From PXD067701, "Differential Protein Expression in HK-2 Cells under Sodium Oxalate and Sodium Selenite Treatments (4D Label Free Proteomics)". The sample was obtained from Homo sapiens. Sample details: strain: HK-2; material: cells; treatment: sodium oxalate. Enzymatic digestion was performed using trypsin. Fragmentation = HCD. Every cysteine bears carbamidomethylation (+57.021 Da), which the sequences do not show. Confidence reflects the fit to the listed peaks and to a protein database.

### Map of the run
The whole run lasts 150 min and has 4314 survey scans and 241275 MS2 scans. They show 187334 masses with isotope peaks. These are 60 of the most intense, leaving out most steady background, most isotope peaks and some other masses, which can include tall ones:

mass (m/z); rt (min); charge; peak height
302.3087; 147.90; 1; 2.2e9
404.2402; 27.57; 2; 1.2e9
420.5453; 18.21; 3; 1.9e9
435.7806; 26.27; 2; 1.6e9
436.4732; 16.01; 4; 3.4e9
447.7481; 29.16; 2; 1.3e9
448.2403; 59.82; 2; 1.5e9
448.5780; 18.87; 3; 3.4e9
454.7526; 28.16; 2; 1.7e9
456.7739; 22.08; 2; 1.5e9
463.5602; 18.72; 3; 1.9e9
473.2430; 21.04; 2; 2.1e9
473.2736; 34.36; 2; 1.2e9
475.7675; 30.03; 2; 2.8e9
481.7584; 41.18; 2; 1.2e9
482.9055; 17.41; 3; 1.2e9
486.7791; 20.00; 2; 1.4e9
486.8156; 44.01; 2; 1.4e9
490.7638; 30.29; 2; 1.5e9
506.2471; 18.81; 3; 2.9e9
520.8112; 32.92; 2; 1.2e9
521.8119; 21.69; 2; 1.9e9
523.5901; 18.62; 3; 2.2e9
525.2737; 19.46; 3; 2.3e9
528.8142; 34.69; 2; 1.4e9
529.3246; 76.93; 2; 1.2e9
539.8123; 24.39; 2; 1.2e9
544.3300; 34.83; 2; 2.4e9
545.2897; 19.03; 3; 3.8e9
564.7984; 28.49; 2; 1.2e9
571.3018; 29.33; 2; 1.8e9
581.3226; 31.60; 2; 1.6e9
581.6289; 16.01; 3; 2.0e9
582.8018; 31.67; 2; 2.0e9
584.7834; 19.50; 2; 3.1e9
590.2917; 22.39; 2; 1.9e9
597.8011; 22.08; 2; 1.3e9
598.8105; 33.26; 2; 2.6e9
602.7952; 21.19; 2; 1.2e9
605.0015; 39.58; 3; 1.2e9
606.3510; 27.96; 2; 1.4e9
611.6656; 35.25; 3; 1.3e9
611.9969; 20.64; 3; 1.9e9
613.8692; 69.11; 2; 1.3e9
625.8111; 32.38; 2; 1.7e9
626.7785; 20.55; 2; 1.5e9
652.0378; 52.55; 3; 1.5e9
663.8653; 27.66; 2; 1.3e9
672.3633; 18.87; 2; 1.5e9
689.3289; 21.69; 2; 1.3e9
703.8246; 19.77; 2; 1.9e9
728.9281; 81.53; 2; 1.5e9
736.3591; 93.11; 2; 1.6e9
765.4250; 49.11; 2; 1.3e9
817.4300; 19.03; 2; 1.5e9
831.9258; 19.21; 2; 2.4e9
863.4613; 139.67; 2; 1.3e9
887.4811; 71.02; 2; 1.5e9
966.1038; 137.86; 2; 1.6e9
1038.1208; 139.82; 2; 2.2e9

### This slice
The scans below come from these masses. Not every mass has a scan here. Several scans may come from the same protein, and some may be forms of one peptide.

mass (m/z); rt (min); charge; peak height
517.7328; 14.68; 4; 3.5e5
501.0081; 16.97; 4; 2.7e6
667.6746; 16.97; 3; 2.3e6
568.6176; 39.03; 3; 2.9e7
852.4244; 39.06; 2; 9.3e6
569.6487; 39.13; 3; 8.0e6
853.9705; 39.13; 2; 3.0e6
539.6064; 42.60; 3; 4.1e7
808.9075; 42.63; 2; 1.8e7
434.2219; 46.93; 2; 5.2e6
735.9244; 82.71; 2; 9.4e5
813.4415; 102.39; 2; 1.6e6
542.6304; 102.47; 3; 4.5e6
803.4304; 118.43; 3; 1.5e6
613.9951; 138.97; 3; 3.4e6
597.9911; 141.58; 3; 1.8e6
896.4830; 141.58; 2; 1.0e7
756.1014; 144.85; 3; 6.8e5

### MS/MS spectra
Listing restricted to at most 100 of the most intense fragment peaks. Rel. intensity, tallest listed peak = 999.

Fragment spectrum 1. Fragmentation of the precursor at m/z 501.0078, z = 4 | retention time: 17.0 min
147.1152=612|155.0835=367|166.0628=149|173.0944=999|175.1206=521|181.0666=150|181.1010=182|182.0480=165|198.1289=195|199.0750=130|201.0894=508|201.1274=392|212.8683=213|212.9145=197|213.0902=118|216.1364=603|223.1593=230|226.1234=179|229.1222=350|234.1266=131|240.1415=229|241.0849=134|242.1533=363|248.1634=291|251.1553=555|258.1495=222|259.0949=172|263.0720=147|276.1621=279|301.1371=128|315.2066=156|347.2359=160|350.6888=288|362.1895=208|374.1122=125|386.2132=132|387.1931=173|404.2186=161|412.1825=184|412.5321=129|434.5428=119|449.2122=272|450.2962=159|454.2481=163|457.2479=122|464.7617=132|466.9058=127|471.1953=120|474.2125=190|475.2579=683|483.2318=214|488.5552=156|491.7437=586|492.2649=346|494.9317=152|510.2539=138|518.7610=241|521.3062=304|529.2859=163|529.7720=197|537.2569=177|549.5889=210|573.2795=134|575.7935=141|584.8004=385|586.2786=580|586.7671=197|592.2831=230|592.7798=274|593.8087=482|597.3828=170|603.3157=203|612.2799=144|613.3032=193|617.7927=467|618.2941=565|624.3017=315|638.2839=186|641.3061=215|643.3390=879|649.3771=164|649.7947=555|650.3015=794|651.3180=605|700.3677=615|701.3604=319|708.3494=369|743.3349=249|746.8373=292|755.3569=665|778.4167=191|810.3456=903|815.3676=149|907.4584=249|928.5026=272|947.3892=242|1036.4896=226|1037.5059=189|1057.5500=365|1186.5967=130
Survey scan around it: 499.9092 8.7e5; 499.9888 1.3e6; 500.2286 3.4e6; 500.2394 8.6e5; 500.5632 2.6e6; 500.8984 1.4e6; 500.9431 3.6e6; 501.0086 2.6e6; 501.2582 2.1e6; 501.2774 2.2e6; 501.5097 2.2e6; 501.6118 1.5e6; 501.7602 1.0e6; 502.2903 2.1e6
Peak annotations:
y1+	147.1152
y2+	276.1621
y3+	404.2186
y4+	475.2579
y5+	603.3157
y6+	700.3677
y6++	350.6888
y13++	755.3569
y14+++	549.5889
b2+	242.1533
b10+	1186.5967
b10++	593.8087
b11++	651.3180
b11+++	434.5428
b12+++	466.9058
y2-H2O+	258.1495
y3-H2O+	386.2132
y3-NH3+	387.1931
y4-H2O+	457.2479
y4-H2O++	229.1222
y5-NH3+	586.2786
y13-NH3++	746.8373
y14-NH3++	815.3676
b10-H2O++	584.8004
Sequence: LQLHPDRNPDDPQAQEK
Assignment confidence: confident, 99%
Could also be: none in contention
Source protein: DnaJ homolog subfamily B member 11 (DNAJB11, Q9UBS4)

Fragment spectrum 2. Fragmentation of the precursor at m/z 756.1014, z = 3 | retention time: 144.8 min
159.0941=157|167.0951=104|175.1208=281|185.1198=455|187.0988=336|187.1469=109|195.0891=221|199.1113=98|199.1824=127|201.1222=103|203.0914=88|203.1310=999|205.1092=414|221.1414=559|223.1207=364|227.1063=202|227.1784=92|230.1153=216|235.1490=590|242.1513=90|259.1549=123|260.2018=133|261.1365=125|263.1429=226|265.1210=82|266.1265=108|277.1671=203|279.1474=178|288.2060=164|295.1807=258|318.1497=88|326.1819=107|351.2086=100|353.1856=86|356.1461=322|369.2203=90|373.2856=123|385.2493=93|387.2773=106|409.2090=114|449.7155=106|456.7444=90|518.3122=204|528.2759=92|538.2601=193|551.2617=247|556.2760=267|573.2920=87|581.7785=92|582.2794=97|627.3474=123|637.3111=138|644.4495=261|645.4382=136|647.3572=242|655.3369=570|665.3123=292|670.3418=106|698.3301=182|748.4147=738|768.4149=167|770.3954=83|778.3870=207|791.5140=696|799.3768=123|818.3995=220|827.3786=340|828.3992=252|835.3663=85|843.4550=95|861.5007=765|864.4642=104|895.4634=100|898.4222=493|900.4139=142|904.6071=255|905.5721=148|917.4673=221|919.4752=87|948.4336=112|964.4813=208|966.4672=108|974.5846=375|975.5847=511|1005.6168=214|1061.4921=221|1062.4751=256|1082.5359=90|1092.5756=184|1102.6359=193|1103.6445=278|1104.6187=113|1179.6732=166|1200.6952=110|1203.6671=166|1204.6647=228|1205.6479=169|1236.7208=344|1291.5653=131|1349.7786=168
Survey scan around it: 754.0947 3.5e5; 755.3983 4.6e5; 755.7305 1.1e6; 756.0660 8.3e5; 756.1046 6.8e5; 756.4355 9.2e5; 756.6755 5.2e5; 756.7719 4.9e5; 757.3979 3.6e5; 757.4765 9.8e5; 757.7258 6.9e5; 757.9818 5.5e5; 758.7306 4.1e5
Peak annotations:
y2+	260.2018
y3+	373.2856
y3++	187.1469
y6+	644.4495
y7+	791.5140
y8+	904.6071
y9+	1005.6168
y12+	1236.7208
b2+	263.1429
b7+	818.3995
b8+	917.4673
a2+	235.1490
Sequence: VYPEESLVIGSSTLFSALLIK
Assignment confidence: likely, 75%
Could also be: another sequence or form (unlikely, 25%)
Source protein: X-ray repair cross-complementing protein 6 (XRCC6, P12956), if the peptide is right

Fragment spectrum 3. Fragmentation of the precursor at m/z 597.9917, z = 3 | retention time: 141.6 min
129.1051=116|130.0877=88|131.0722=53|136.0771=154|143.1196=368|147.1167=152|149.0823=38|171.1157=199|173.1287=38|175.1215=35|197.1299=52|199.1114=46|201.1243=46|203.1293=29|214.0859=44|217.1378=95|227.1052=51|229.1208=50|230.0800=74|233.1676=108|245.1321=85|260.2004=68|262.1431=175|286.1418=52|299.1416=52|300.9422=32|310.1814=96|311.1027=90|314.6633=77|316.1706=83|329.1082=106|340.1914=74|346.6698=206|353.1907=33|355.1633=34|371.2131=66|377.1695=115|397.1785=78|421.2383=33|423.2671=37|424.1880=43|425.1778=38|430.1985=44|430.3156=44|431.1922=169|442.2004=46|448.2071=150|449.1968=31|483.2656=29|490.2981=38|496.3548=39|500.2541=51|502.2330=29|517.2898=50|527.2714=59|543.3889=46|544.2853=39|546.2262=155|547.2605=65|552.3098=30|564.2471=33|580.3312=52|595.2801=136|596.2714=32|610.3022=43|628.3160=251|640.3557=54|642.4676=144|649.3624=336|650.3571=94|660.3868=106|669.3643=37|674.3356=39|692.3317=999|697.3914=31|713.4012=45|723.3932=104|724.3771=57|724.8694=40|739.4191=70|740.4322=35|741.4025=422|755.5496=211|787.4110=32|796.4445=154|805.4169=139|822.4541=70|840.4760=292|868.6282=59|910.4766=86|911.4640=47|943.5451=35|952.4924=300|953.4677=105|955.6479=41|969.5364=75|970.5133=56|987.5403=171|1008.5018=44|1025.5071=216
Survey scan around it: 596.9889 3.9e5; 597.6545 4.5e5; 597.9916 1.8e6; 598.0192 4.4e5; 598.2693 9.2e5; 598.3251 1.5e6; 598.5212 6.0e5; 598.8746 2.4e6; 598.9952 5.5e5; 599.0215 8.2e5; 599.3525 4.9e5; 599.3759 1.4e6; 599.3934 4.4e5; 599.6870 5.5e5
Peak annotations:
y1+	147.1167
y2+	262.1431
y3+	377.1695
y4+	448.2071
y5+	595.2801
y6+	692.3317
y6++	346.6698
y7+	805.4169
y8+	952.4924
b2+	199.1114
b4+	353.1907
b5+	500.2541
b6+	628.3160
b7+	741.4025
b8+	840.4760
b9+	987.5403
y1-H2O+	129.1051
y1-NH3+	130.0877
y4-H2O+	430.1985
y7-H2O+	787.4110
b6-H2O+	610.3022
b7-H2O+	723.3932
b7-NH3+	724.3771
b8-H2O+	822.4541
b9-H2O+	969.5364
b9-NH3+	970.5133
a2+	171.1157
a7+	713.4012
internal-PF-CO	217.1378
internal-PF	245.1321
internal-PFA	316.1706
internal-PFADD	546.2262
internal-PPGFQL	640.3557
Sequence: TPPGFQLVFLPFADDK
Assignment confidence: confident, 99%
Could also be: none in contention
Source protein: X-ray repair cross-complementing protein 6 (XRCC6, P12956)

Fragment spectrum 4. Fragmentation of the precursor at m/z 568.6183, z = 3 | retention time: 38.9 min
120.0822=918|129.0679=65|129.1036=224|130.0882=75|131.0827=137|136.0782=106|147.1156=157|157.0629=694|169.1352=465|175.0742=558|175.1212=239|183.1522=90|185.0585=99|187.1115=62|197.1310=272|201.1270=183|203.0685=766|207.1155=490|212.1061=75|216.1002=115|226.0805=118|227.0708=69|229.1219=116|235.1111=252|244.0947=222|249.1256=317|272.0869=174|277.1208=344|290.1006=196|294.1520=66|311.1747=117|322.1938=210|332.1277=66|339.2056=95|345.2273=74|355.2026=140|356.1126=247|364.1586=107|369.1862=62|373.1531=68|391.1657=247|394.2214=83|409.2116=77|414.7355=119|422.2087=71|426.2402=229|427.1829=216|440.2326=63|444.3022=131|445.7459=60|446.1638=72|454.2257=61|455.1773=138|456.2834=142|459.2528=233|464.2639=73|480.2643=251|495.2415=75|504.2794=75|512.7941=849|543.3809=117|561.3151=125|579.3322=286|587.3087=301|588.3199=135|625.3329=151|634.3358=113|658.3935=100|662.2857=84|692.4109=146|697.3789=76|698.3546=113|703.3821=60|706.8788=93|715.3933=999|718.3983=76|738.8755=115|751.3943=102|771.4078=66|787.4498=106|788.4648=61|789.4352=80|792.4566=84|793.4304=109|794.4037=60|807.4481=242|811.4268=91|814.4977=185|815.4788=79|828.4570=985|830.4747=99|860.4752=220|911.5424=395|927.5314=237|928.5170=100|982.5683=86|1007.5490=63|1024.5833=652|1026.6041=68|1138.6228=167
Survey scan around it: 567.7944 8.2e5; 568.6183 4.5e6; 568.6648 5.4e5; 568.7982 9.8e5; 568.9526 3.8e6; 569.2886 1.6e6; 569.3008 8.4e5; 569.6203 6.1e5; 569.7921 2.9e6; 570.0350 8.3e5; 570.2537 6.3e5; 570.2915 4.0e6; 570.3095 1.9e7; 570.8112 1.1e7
Peak annotations:
y1+	175.1212
y2+	322.1938
y3+	459.2528
y4+	587.3087
y4++	294.1520
y6+	828.4570
y6++	414.7355
y7+	927.5314
y7++	464.2639
y8+	1024.5833
y8++	512.7941
y9+	1138.6228
y10++	634.3358
y12++	751.3943
b2+	203.0685
b3+	290.1006
y5-NH3+	698.3546
y6-NH3+	811.4268
y8-NH3+	1007.5490
y8-NH3++	504.2794
y10-H2O++	625.3329
b2-H2O+	185.0585
b3-H2O+	272.0869
a2+	175.0742
internal-NPV	311.1747
internal-FEN-H2O	373.1531
internal-FEN	391.1657
Imm-F	120.0822
Sequence: SDSFENPVLQQHFR
Assignment confidence: confident, 99%
Could also be: none in contention
Source protein: X-ray repair cross-complementing protein 6 (XRCC6, P12956)

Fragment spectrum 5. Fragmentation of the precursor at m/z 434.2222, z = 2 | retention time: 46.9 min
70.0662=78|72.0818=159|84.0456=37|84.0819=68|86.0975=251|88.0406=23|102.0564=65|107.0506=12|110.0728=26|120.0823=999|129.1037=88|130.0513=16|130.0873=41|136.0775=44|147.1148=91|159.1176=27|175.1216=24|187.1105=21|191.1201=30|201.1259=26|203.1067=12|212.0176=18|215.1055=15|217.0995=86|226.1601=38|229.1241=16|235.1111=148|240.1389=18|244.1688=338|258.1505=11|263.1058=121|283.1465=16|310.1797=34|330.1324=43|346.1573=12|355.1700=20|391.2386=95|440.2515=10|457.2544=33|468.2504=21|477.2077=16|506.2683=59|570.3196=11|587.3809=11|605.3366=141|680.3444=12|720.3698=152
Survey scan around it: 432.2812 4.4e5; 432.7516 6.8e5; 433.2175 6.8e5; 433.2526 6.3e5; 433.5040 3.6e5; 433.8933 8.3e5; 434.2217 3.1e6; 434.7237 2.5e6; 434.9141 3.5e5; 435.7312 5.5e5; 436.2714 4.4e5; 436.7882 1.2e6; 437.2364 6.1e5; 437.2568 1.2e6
Peak annotations:
y1+	147.1148
y2+	244.1688
y3+	391.2386
y4+	506.2683
y5+	605.3366
y6+	720.3698
b2+	263.1058
b4+	477.2077
y1-H2O+	129.1037
y1-NH3+	130.0873
y2-H2O+	226.1601
a2+	235.1111
internal-DV-CO	187.1105
internal-DV	215.1055
internal-DVD	330.1324
Imm-P	70.0662
Imm-V	72.0818
Imm-K-NH3	84.0819
Imm-D	88.0406
Imm-F	120.0823
Sequence: FDVDFPK
Assignment confidence: confident, 99%
Could also be: none in contention
Source protein: DnaJ homolog subfamily B member 11 (DNAJB11, Q9UBS4)

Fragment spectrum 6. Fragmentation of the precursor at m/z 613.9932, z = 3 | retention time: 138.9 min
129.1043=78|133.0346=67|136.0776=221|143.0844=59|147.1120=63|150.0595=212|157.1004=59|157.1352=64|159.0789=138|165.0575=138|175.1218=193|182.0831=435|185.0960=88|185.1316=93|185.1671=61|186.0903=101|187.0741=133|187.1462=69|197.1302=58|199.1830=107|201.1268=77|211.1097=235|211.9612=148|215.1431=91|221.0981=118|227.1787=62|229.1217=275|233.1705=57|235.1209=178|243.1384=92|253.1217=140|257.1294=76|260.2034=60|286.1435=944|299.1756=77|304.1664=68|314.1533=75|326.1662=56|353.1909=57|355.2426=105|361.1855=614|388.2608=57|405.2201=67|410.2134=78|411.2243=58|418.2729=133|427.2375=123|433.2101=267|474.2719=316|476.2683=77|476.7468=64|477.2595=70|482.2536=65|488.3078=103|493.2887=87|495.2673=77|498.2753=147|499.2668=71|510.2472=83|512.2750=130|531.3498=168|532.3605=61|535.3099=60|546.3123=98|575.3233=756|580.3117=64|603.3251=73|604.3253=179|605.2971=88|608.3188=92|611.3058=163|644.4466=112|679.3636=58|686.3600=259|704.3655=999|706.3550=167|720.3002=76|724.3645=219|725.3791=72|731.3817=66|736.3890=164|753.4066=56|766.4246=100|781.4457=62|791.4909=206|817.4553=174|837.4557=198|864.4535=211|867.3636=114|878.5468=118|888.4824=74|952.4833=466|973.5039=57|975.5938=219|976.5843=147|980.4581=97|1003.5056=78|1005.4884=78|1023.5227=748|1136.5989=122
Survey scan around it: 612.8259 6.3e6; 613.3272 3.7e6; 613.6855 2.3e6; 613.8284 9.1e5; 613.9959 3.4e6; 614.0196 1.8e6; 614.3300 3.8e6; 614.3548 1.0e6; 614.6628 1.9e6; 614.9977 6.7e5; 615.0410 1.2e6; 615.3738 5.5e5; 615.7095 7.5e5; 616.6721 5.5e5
Peak annotations:
y1+	175.1218
y2+	304.1664
y3+	361.1855
y4+	474.2719
y5+	575.3233
y6+	704.3655
y7+	817.4553
y8+	888.4824
y9+	1003.5056
b2+	187.0741
b7+	724.3645
b8+	837.4557
b9+	952.4833
b9++	476.7468
b10+	1023.5227
b11+	1136.5989
y4-NH3++	229.1217
y6-H2O+	686.3600
y13-H2O++	725.3791
b7-H2O+	706.3550
b10-H2O+	1005.4884
b14-H2O++	731.3817
a2+	159.0789
precursor-NH3+++	608.3188
internal-AL-CO	157.1352
internal-AL	185.1316
internal-TL-CO	187.1462
internal-TL-H2O	197.1302
internal-LL-CO	199.1830
internal-TL	215.1431
internal-LL	227.1787
internal-LE	243.1384
Sequence: DASVHTLLDALETLGER
Assignment confidence: confident, 99%
Could also be: none in contention
Source protein: Tumor necrosis factor receptor superfamily member 10B (TNFRSF10B, O14763)

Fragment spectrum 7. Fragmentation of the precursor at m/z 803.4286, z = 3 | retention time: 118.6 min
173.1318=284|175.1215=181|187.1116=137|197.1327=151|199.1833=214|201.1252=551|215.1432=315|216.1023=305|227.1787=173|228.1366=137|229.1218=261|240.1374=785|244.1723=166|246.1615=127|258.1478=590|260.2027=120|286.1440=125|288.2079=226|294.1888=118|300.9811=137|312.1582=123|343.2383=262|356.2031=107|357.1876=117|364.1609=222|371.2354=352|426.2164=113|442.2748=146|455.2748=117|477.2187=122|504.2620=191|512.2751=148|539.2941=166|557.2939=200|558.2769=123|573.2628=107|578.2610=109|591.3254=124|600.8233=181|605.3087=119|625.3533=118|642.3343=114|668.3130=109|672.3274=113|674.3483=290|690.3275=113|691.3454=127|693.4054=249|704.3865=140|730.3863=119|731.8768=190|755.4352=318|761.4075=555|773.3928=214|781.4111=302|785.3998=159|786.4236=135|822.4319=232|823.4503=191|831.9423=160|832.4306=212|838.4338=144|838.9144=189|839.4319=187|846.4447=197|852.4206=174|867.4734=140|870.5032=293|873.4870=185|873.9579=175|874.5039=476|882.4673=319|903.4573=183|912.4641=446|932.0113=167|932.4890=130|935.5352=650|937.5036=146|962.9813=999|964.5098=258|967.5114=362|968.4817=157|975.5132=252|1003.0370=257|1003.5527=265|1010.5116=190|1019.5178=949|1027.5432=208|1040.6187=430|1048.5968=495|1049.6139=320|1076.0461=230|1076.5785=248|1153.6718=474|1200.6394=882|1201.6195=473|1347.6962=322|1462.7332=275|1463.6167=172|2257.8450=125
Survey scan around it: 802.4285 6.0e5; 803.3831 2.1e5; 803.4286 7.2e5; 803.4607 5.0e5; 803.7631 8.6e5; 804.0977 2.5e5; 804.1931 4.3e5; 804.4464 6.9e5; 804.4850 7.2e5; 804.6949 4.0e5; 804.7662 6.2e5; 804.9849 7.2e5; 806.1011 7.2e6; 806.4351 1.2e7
Peak annotations:
y1+	175.1215
y2+	246.1615
y5+	605.3087
y7+	846.4447
y10+	1200.6394
y10++	600.8233
y11+	1347.6962
y11++	674.3483
y12+	1462.7332
y12++	731.8768
y13++	781.4111
y14++	838.9144
y15++	912.4641
y16++	962.9813
y17++	1019.5178
y18++	1076.0461
b3+	258.1478
b4+	371.2354
y3-H2O+	357.1876
y15-H2O++	903.4573
y17-H2O++	1010.5116
b3-H2O+	240.1374
b14-NH3++	773.3928
a4+	343.2383
Sequence: GSLIITFDVDFPKEQLTEEAR
Assignment confidence: confident, 99%
Could also be: none in contention
Source protein: DnaJ homolog subfamily B member 11 (DNAJB11, Q9UBS4)

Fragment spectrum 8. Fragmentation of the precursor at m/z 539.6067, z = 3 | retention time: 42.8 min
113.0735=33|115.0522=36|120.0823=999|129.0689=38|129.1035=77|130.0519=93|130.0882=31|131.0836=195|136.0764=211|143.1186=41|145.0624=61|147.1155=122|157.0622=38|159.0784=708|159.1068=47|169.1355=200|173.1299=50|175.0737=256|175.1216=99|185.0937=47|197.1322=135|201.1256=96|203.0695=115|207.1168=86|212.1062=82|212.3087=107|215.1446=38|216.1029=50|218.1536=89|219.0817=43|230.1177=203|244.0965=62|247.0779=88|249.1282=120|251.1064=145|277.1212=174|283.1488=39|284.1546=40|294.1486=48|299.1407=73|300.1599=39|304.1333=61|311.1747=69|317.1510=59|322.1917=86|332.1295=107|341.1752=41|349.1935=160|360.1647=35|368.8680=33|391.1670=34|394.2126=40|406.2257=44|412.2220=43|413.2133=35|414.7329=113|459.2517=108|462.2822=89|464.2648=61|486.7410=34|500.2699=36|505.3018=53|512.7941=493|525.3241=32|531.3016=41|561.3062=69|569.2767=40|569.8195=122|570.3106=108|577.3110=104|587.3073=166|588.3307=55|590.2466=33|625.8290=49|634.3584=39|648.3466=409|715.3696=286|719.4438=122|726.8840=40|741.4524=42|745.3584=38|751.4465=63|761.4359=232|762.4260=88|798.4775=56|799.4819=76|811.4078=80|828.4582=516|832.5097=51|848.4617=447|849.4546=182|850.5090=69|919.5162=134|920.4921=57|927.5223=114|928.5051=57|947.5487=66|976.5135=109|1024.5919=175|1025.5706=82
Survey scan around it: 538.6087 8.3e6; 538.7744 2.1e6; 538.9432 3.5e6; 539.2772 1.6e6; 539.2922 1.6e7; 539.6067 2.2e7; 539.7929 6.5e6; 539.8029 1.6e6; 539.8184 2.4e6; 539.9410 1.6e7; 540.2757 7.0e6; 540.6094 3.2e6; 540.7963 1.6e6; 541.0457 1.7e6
Against scan 4, this peptide measures about 87.03 Da lighter. The peaks in common include that scan's y3+, y4+, y6+, y6++, y7+, y7++, y8+ and y8++. Shifted by that mass: that scan's b3+ to 203.0695 (b2+ here).
Peak annotations:
y1+	175.1216
y2+	322.1917
y3+	459.2517
y4+	587.3073
y5+	715.3696
y6+	828.4582
y6++	414.7329
y7+	927.5223
y7++	464.2648
y8+	1024.5919
y8++	512.7941
y9++	569.8195
b2+	203.0695
y6-NH3++	406.2257
y9-NH3++	561.3062
y10-NH3++	625.8290
b3-H2O+	332.1295
a2+	175.0737
internal-NPV	311.1747
internal-FEN	391.1670
Imm-F	120.0823
Sequence: DSFENPVLQQHFR
Assignment confidence: confident, 99%
Could also be: none in contention
Source protein: X-ray repair cross-complementing protein 6 (XRCC6, P12956)

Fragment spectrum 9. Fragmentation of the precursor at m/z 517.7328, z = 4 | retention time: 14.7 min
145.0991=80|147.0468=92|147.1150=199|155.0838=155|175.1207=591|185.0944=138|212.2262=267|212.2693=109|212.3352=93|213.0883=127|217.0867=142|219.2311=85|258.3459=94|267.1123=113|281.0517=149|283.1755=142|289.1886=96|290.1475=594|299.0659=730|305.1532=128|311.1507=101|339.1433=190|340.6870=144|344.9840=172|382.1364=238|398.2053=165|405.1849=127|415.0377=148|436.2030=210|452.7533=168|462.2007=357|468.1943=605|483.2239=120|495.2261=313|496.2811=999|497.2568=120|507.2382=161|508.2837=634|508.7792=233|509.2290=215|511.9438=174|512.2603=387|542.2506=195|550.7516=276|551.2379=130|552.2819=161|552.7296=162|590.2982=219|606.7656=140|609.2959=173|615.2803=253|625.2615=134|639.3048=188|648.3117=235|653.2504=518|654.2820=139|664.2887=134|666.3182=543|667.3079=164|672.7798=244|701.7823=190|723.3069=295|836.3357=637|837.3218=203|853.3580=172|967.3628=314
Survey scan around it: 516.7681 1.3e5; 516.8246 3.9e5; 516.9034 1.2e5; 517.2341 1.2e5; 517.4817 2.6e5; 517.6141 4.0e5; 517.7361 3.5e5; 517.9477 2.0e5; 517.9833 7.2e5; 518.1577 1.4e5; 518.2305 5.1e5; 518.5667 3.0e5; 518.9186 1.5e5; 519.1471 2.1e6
Peak annotations:
y1+	175.1207
y4++	283.1755
y5++	340.6870
y6++	398.2053
y8++	507.2382
y9++	550.7516
y10++	615.2803
y11++	672.7798
y12++	723.3069
b2+	267.1123
b3+	382.1364
b4+	495.2261
y9-NH3++	542.2506
y10-NH3++	606.7656
y11-NH3++	664.2887
Sequence: HEDLQTDESSMDDRHPR
Assignment confidence: confident, 99%
Could also be: none in contention
Source protein: Ran-binding protein 10 (RANBP10, Q6VN20)

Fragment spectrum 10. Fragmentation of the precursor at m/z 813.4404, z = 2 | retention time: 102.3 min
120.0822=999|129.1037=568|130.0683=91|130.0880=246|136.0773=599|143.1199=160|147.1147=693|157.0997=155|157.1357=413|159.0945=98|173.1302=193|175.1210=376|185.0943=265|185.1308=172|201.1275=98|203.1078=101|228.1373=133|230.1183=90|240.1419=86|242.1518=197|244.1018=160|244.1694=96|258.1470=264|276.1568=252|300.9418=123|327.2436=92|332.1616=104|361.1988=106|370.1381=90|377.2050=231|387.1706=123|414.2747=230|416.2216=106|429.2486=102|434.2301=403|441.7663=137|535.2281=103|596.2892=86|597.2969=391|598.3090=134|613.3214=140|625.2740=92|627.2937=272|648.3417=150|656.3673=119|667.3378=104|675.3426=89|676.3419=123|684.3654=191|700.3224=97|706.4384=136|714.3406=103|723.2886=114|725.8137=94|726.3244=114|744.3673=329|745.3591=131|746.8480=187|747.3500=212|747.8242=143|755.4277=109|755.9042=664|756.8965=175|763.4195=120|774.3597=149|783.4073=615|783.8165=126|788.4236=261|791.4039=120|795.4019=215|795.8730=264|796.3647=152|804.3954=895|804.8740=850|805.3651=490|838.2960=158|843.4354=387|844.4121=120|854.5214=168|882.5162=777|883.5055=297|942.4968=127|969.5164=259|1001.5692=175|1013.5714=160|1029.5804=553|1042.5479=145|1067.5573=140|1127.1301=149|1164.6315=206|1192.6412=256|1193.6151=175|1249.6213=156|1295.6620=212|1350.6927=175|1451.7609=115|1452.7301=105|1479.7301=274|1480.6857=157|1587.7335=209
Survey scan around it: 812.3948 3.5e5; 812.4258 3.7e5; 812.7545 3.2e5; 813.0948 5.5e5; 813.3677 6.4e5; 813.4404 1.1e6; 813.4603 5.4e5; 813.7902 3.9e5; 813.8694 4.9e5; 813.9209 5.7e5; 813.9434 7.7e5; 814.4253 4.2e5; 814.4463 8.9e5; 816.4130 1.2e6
Peak annotations:
y1+	147.1147
y2+	276.1568
y3+	377.2050
y4+	434.2301
y5+	597.2969
y6+	744.3673
y7+	843.4354
y8+	942.4968
y13++	755.9042
b3+	387.1706
b5+	613.3214
b6+	684.3654
b8+	882.5162
b8++	441.7663
b9+	1029.5804
b10+	1192.6412
b12+	1350.6927
b13+	1479.7301
y1-H2O+	129.1037
y1-NH3+	130.0880
y2-H2O+	258.1470
y4-H2O+	416.2216
b3-NH3+	370.1381
b6-NH3+	667.3378
a13+	1451.7609
Imm-F	120.0822
Imm-Y	136.0773
Sequence: DRDLLAVVFYGTEK
Assignment confidence: confident, 99%
Could also be: none in contention
Source protein: X-ray repair cross-complementing protein 6 (XRCC6, P12956)

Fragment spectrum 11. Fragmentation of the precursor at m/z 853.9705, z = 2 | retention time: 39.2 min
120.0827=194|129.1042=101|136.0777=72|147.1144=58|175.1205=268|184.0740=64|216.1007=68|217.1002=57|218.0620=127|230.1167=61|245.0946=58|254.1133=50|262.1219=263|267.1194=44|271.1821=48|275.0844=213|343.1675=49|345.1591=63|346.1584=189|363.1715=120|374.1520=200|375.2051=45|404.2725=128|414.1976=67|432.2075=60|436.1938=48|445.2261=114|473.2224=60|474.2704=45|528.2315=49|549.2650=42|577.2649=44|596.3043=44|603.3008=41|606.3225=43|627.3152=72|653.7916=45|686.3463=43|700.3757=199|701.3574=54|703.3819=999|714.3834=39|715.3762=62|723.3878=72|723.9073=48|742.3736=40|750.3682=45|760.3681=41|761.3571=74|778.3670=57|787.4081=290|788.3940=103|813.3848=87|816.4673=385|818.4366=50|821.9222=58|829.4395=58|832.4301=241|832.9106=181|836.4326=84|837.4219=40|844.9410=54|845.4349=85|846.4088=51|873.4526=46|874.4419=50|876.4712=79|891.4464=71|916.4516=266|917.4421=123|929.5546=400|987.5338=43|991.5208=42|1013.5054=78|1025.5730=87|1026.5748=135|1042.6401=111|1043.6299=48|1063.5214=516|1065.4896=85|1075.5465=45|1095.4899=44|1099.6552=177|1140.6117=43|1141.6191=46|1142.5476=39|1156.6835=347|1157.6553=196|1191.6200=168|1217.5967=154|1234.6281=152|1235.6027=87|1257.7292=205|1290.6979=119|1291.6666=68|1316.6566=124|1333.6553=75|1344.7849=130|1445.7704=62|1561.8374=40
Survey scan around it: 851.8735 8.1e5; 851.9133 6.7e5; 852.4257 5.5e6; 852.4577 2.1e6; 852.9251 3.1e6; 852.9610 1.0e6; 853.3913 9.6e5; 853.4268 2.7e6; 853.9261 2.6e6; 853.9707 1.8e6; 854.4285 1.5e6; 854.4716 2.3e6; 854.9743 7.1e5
Peak annotations:
y1+	175.1205
y3+	404.2725
y5+	606.3225
y6+	703.3819
y7+	816.4673
y8+	929.5546
y9+	1042.6401
y10+	1099.6552
y11+	1156.6835
y12+	1257.7292
y13+	1344.7849
b2+	262.1219
b3+	363.1715
b8+	778.3670
b9+	891.4464
y6-NH3+	686.3463
b2-NH3+	245.0946
b3-H2O+	345.1591
b8-H2O+	760.3681
b8-NH3+	761.3571
b9-H2O+	873.4526
b9-NH3+	874.4419
b10-NH3+	987.5338
precursor-NH3++	845.4349
internal-TGG	216.1007
Imm-F	120.0827
Sequence: FNTSTGGLLLPSDTKR
Assignment confidence: confident, 99%
Could also be: none in contention
Source protein: X-ray repair cross-complementing protein 6 (XRCC6, P12956)

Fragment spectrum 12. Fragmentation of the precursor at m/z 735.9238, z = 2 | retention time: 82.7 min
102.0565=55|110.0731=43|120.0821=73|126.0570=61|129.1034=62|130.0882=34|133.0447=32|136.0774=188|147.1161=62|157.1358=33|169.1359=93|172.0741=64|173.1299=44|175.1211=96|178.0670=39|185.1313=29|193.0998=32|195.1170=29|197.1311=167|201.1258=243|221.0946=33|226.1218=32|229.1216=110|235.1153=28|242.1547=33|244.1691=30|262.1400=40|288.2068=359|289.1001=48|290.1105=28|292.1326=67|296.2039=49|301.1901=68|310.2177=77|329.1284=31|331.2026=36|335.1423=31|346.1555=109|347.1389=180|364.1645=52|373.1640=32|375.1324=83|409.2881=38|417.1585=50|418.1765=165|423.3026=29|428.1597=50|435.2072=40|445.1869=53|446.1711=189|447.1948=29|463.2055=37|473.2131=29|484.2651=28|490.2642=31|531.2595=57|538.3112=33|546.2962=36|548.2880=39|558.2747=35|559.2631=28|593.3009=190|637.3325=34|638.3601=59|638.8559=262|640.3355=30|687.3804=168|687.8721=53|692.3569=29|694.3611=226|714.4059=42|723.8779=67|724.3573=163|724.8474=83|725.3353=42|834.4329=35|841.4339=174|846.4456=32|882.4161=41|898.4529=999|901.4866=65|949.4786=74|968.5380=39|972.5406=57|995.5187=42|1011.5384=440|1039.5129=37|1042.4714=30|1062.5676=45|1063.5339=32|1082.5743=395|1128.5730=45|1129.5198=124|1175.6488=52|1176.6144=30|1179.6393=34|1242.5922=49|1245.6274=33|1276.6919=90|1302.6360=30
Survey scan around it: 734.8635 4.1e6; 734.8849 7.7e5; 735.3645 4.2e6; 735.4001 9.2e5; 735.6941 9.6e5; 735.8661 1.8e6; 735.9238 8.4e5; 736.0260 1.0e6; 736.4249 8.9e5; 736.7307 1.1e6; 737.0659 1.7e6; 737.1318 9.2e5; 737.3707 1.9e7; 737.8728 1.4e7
Peak annotations:
y1+	147.1161
y2+	262.1400
y5+	593.3009
y6+	692.3569
y8+	834.4329
y9+	949.4786
y10+	1062.5676
y11+	1175.6488
b2+	197.1311
b3+	296.2039
b4+	409.2881
y1-H2O+	129.1034
y1-NH3+	130.0882
a2+	169.1359
Imm-Y	136.0774
Sequence: VPVLLDAAVPAYDK
Assignment confidence: probable, 90%
Could also be: none in contention
Source protein: Syntaxin-binding protein 2 (STXBP2, Q15833)

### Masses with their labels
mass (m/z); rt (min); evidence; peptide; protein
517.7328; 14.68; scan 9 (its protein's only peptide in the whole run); HEDLQTDESSMDDRHPR; RANBP10 (rests on one peptide)
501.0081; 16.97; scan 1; LQLHPDRNPDDPQAQEK; DNAJB11
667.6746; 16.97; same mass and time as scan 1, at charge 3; LQLHPDRNPDDPQAQEK; DNAJB11
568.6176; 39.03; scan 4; SDSFENPVLQQHFR; XRCC6
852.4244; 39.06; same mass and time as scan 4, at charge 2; SDSFENPVLQQHFR; XRCC6
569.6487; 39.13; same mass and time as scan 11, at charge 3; FNTSTGGLLLPSDTKR; XRCC6
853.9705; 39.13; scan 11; FNTSTGGLLLPSDTKR; XRCC6
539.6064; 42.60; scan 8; DSFENPVLQQHFR; XRCC6
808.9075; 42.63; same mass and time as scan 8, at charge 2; DSFENPVLQQHFR; XRCC6
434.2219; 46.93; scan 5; FDVDFPK; DNAJB11
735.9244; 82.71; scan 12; VPVLLDAAVPAYDK; STXBP2
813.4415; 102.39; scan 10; DRDLLAVVFYGTEK; XRCC6
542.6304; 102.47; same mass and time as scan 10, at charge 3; DRDLLAVVFYGTEK; XRCC6
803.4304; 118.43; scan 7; GSLIITFDVDFPKEQLTEEAR; DNAJB11
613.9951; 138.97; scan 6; DASVHTLLDALETLGER; TNFRSF10B
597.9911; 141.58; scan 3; TPPGFQLVFLPFADDK; XRCC6
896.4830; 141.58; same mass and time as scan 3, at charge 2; TPPGFQLVFLPFADDK; XRCC6
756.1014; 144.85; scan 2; VYPEESLVIGSSTLFSALLIK (uncertain); XRCC6, if the peptide is right

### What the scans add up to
- Scans 1, 5 and 7: 3 peptides of DnaJ homolog subfamily B member 11 (DNAJB11, Q9UBS4). These scans cover residues 50-66 and 316-336 of its 358 residues.
- Scans 3, 4, 8, 10 and 11: 5 peptides of X-ray repair cross-complementing protein 6 (XRCC6, P12956). These scans cover residues 79-92, 303-318, 428-443 and 475-488 of its 609 residues. Scan 2 may belong here too.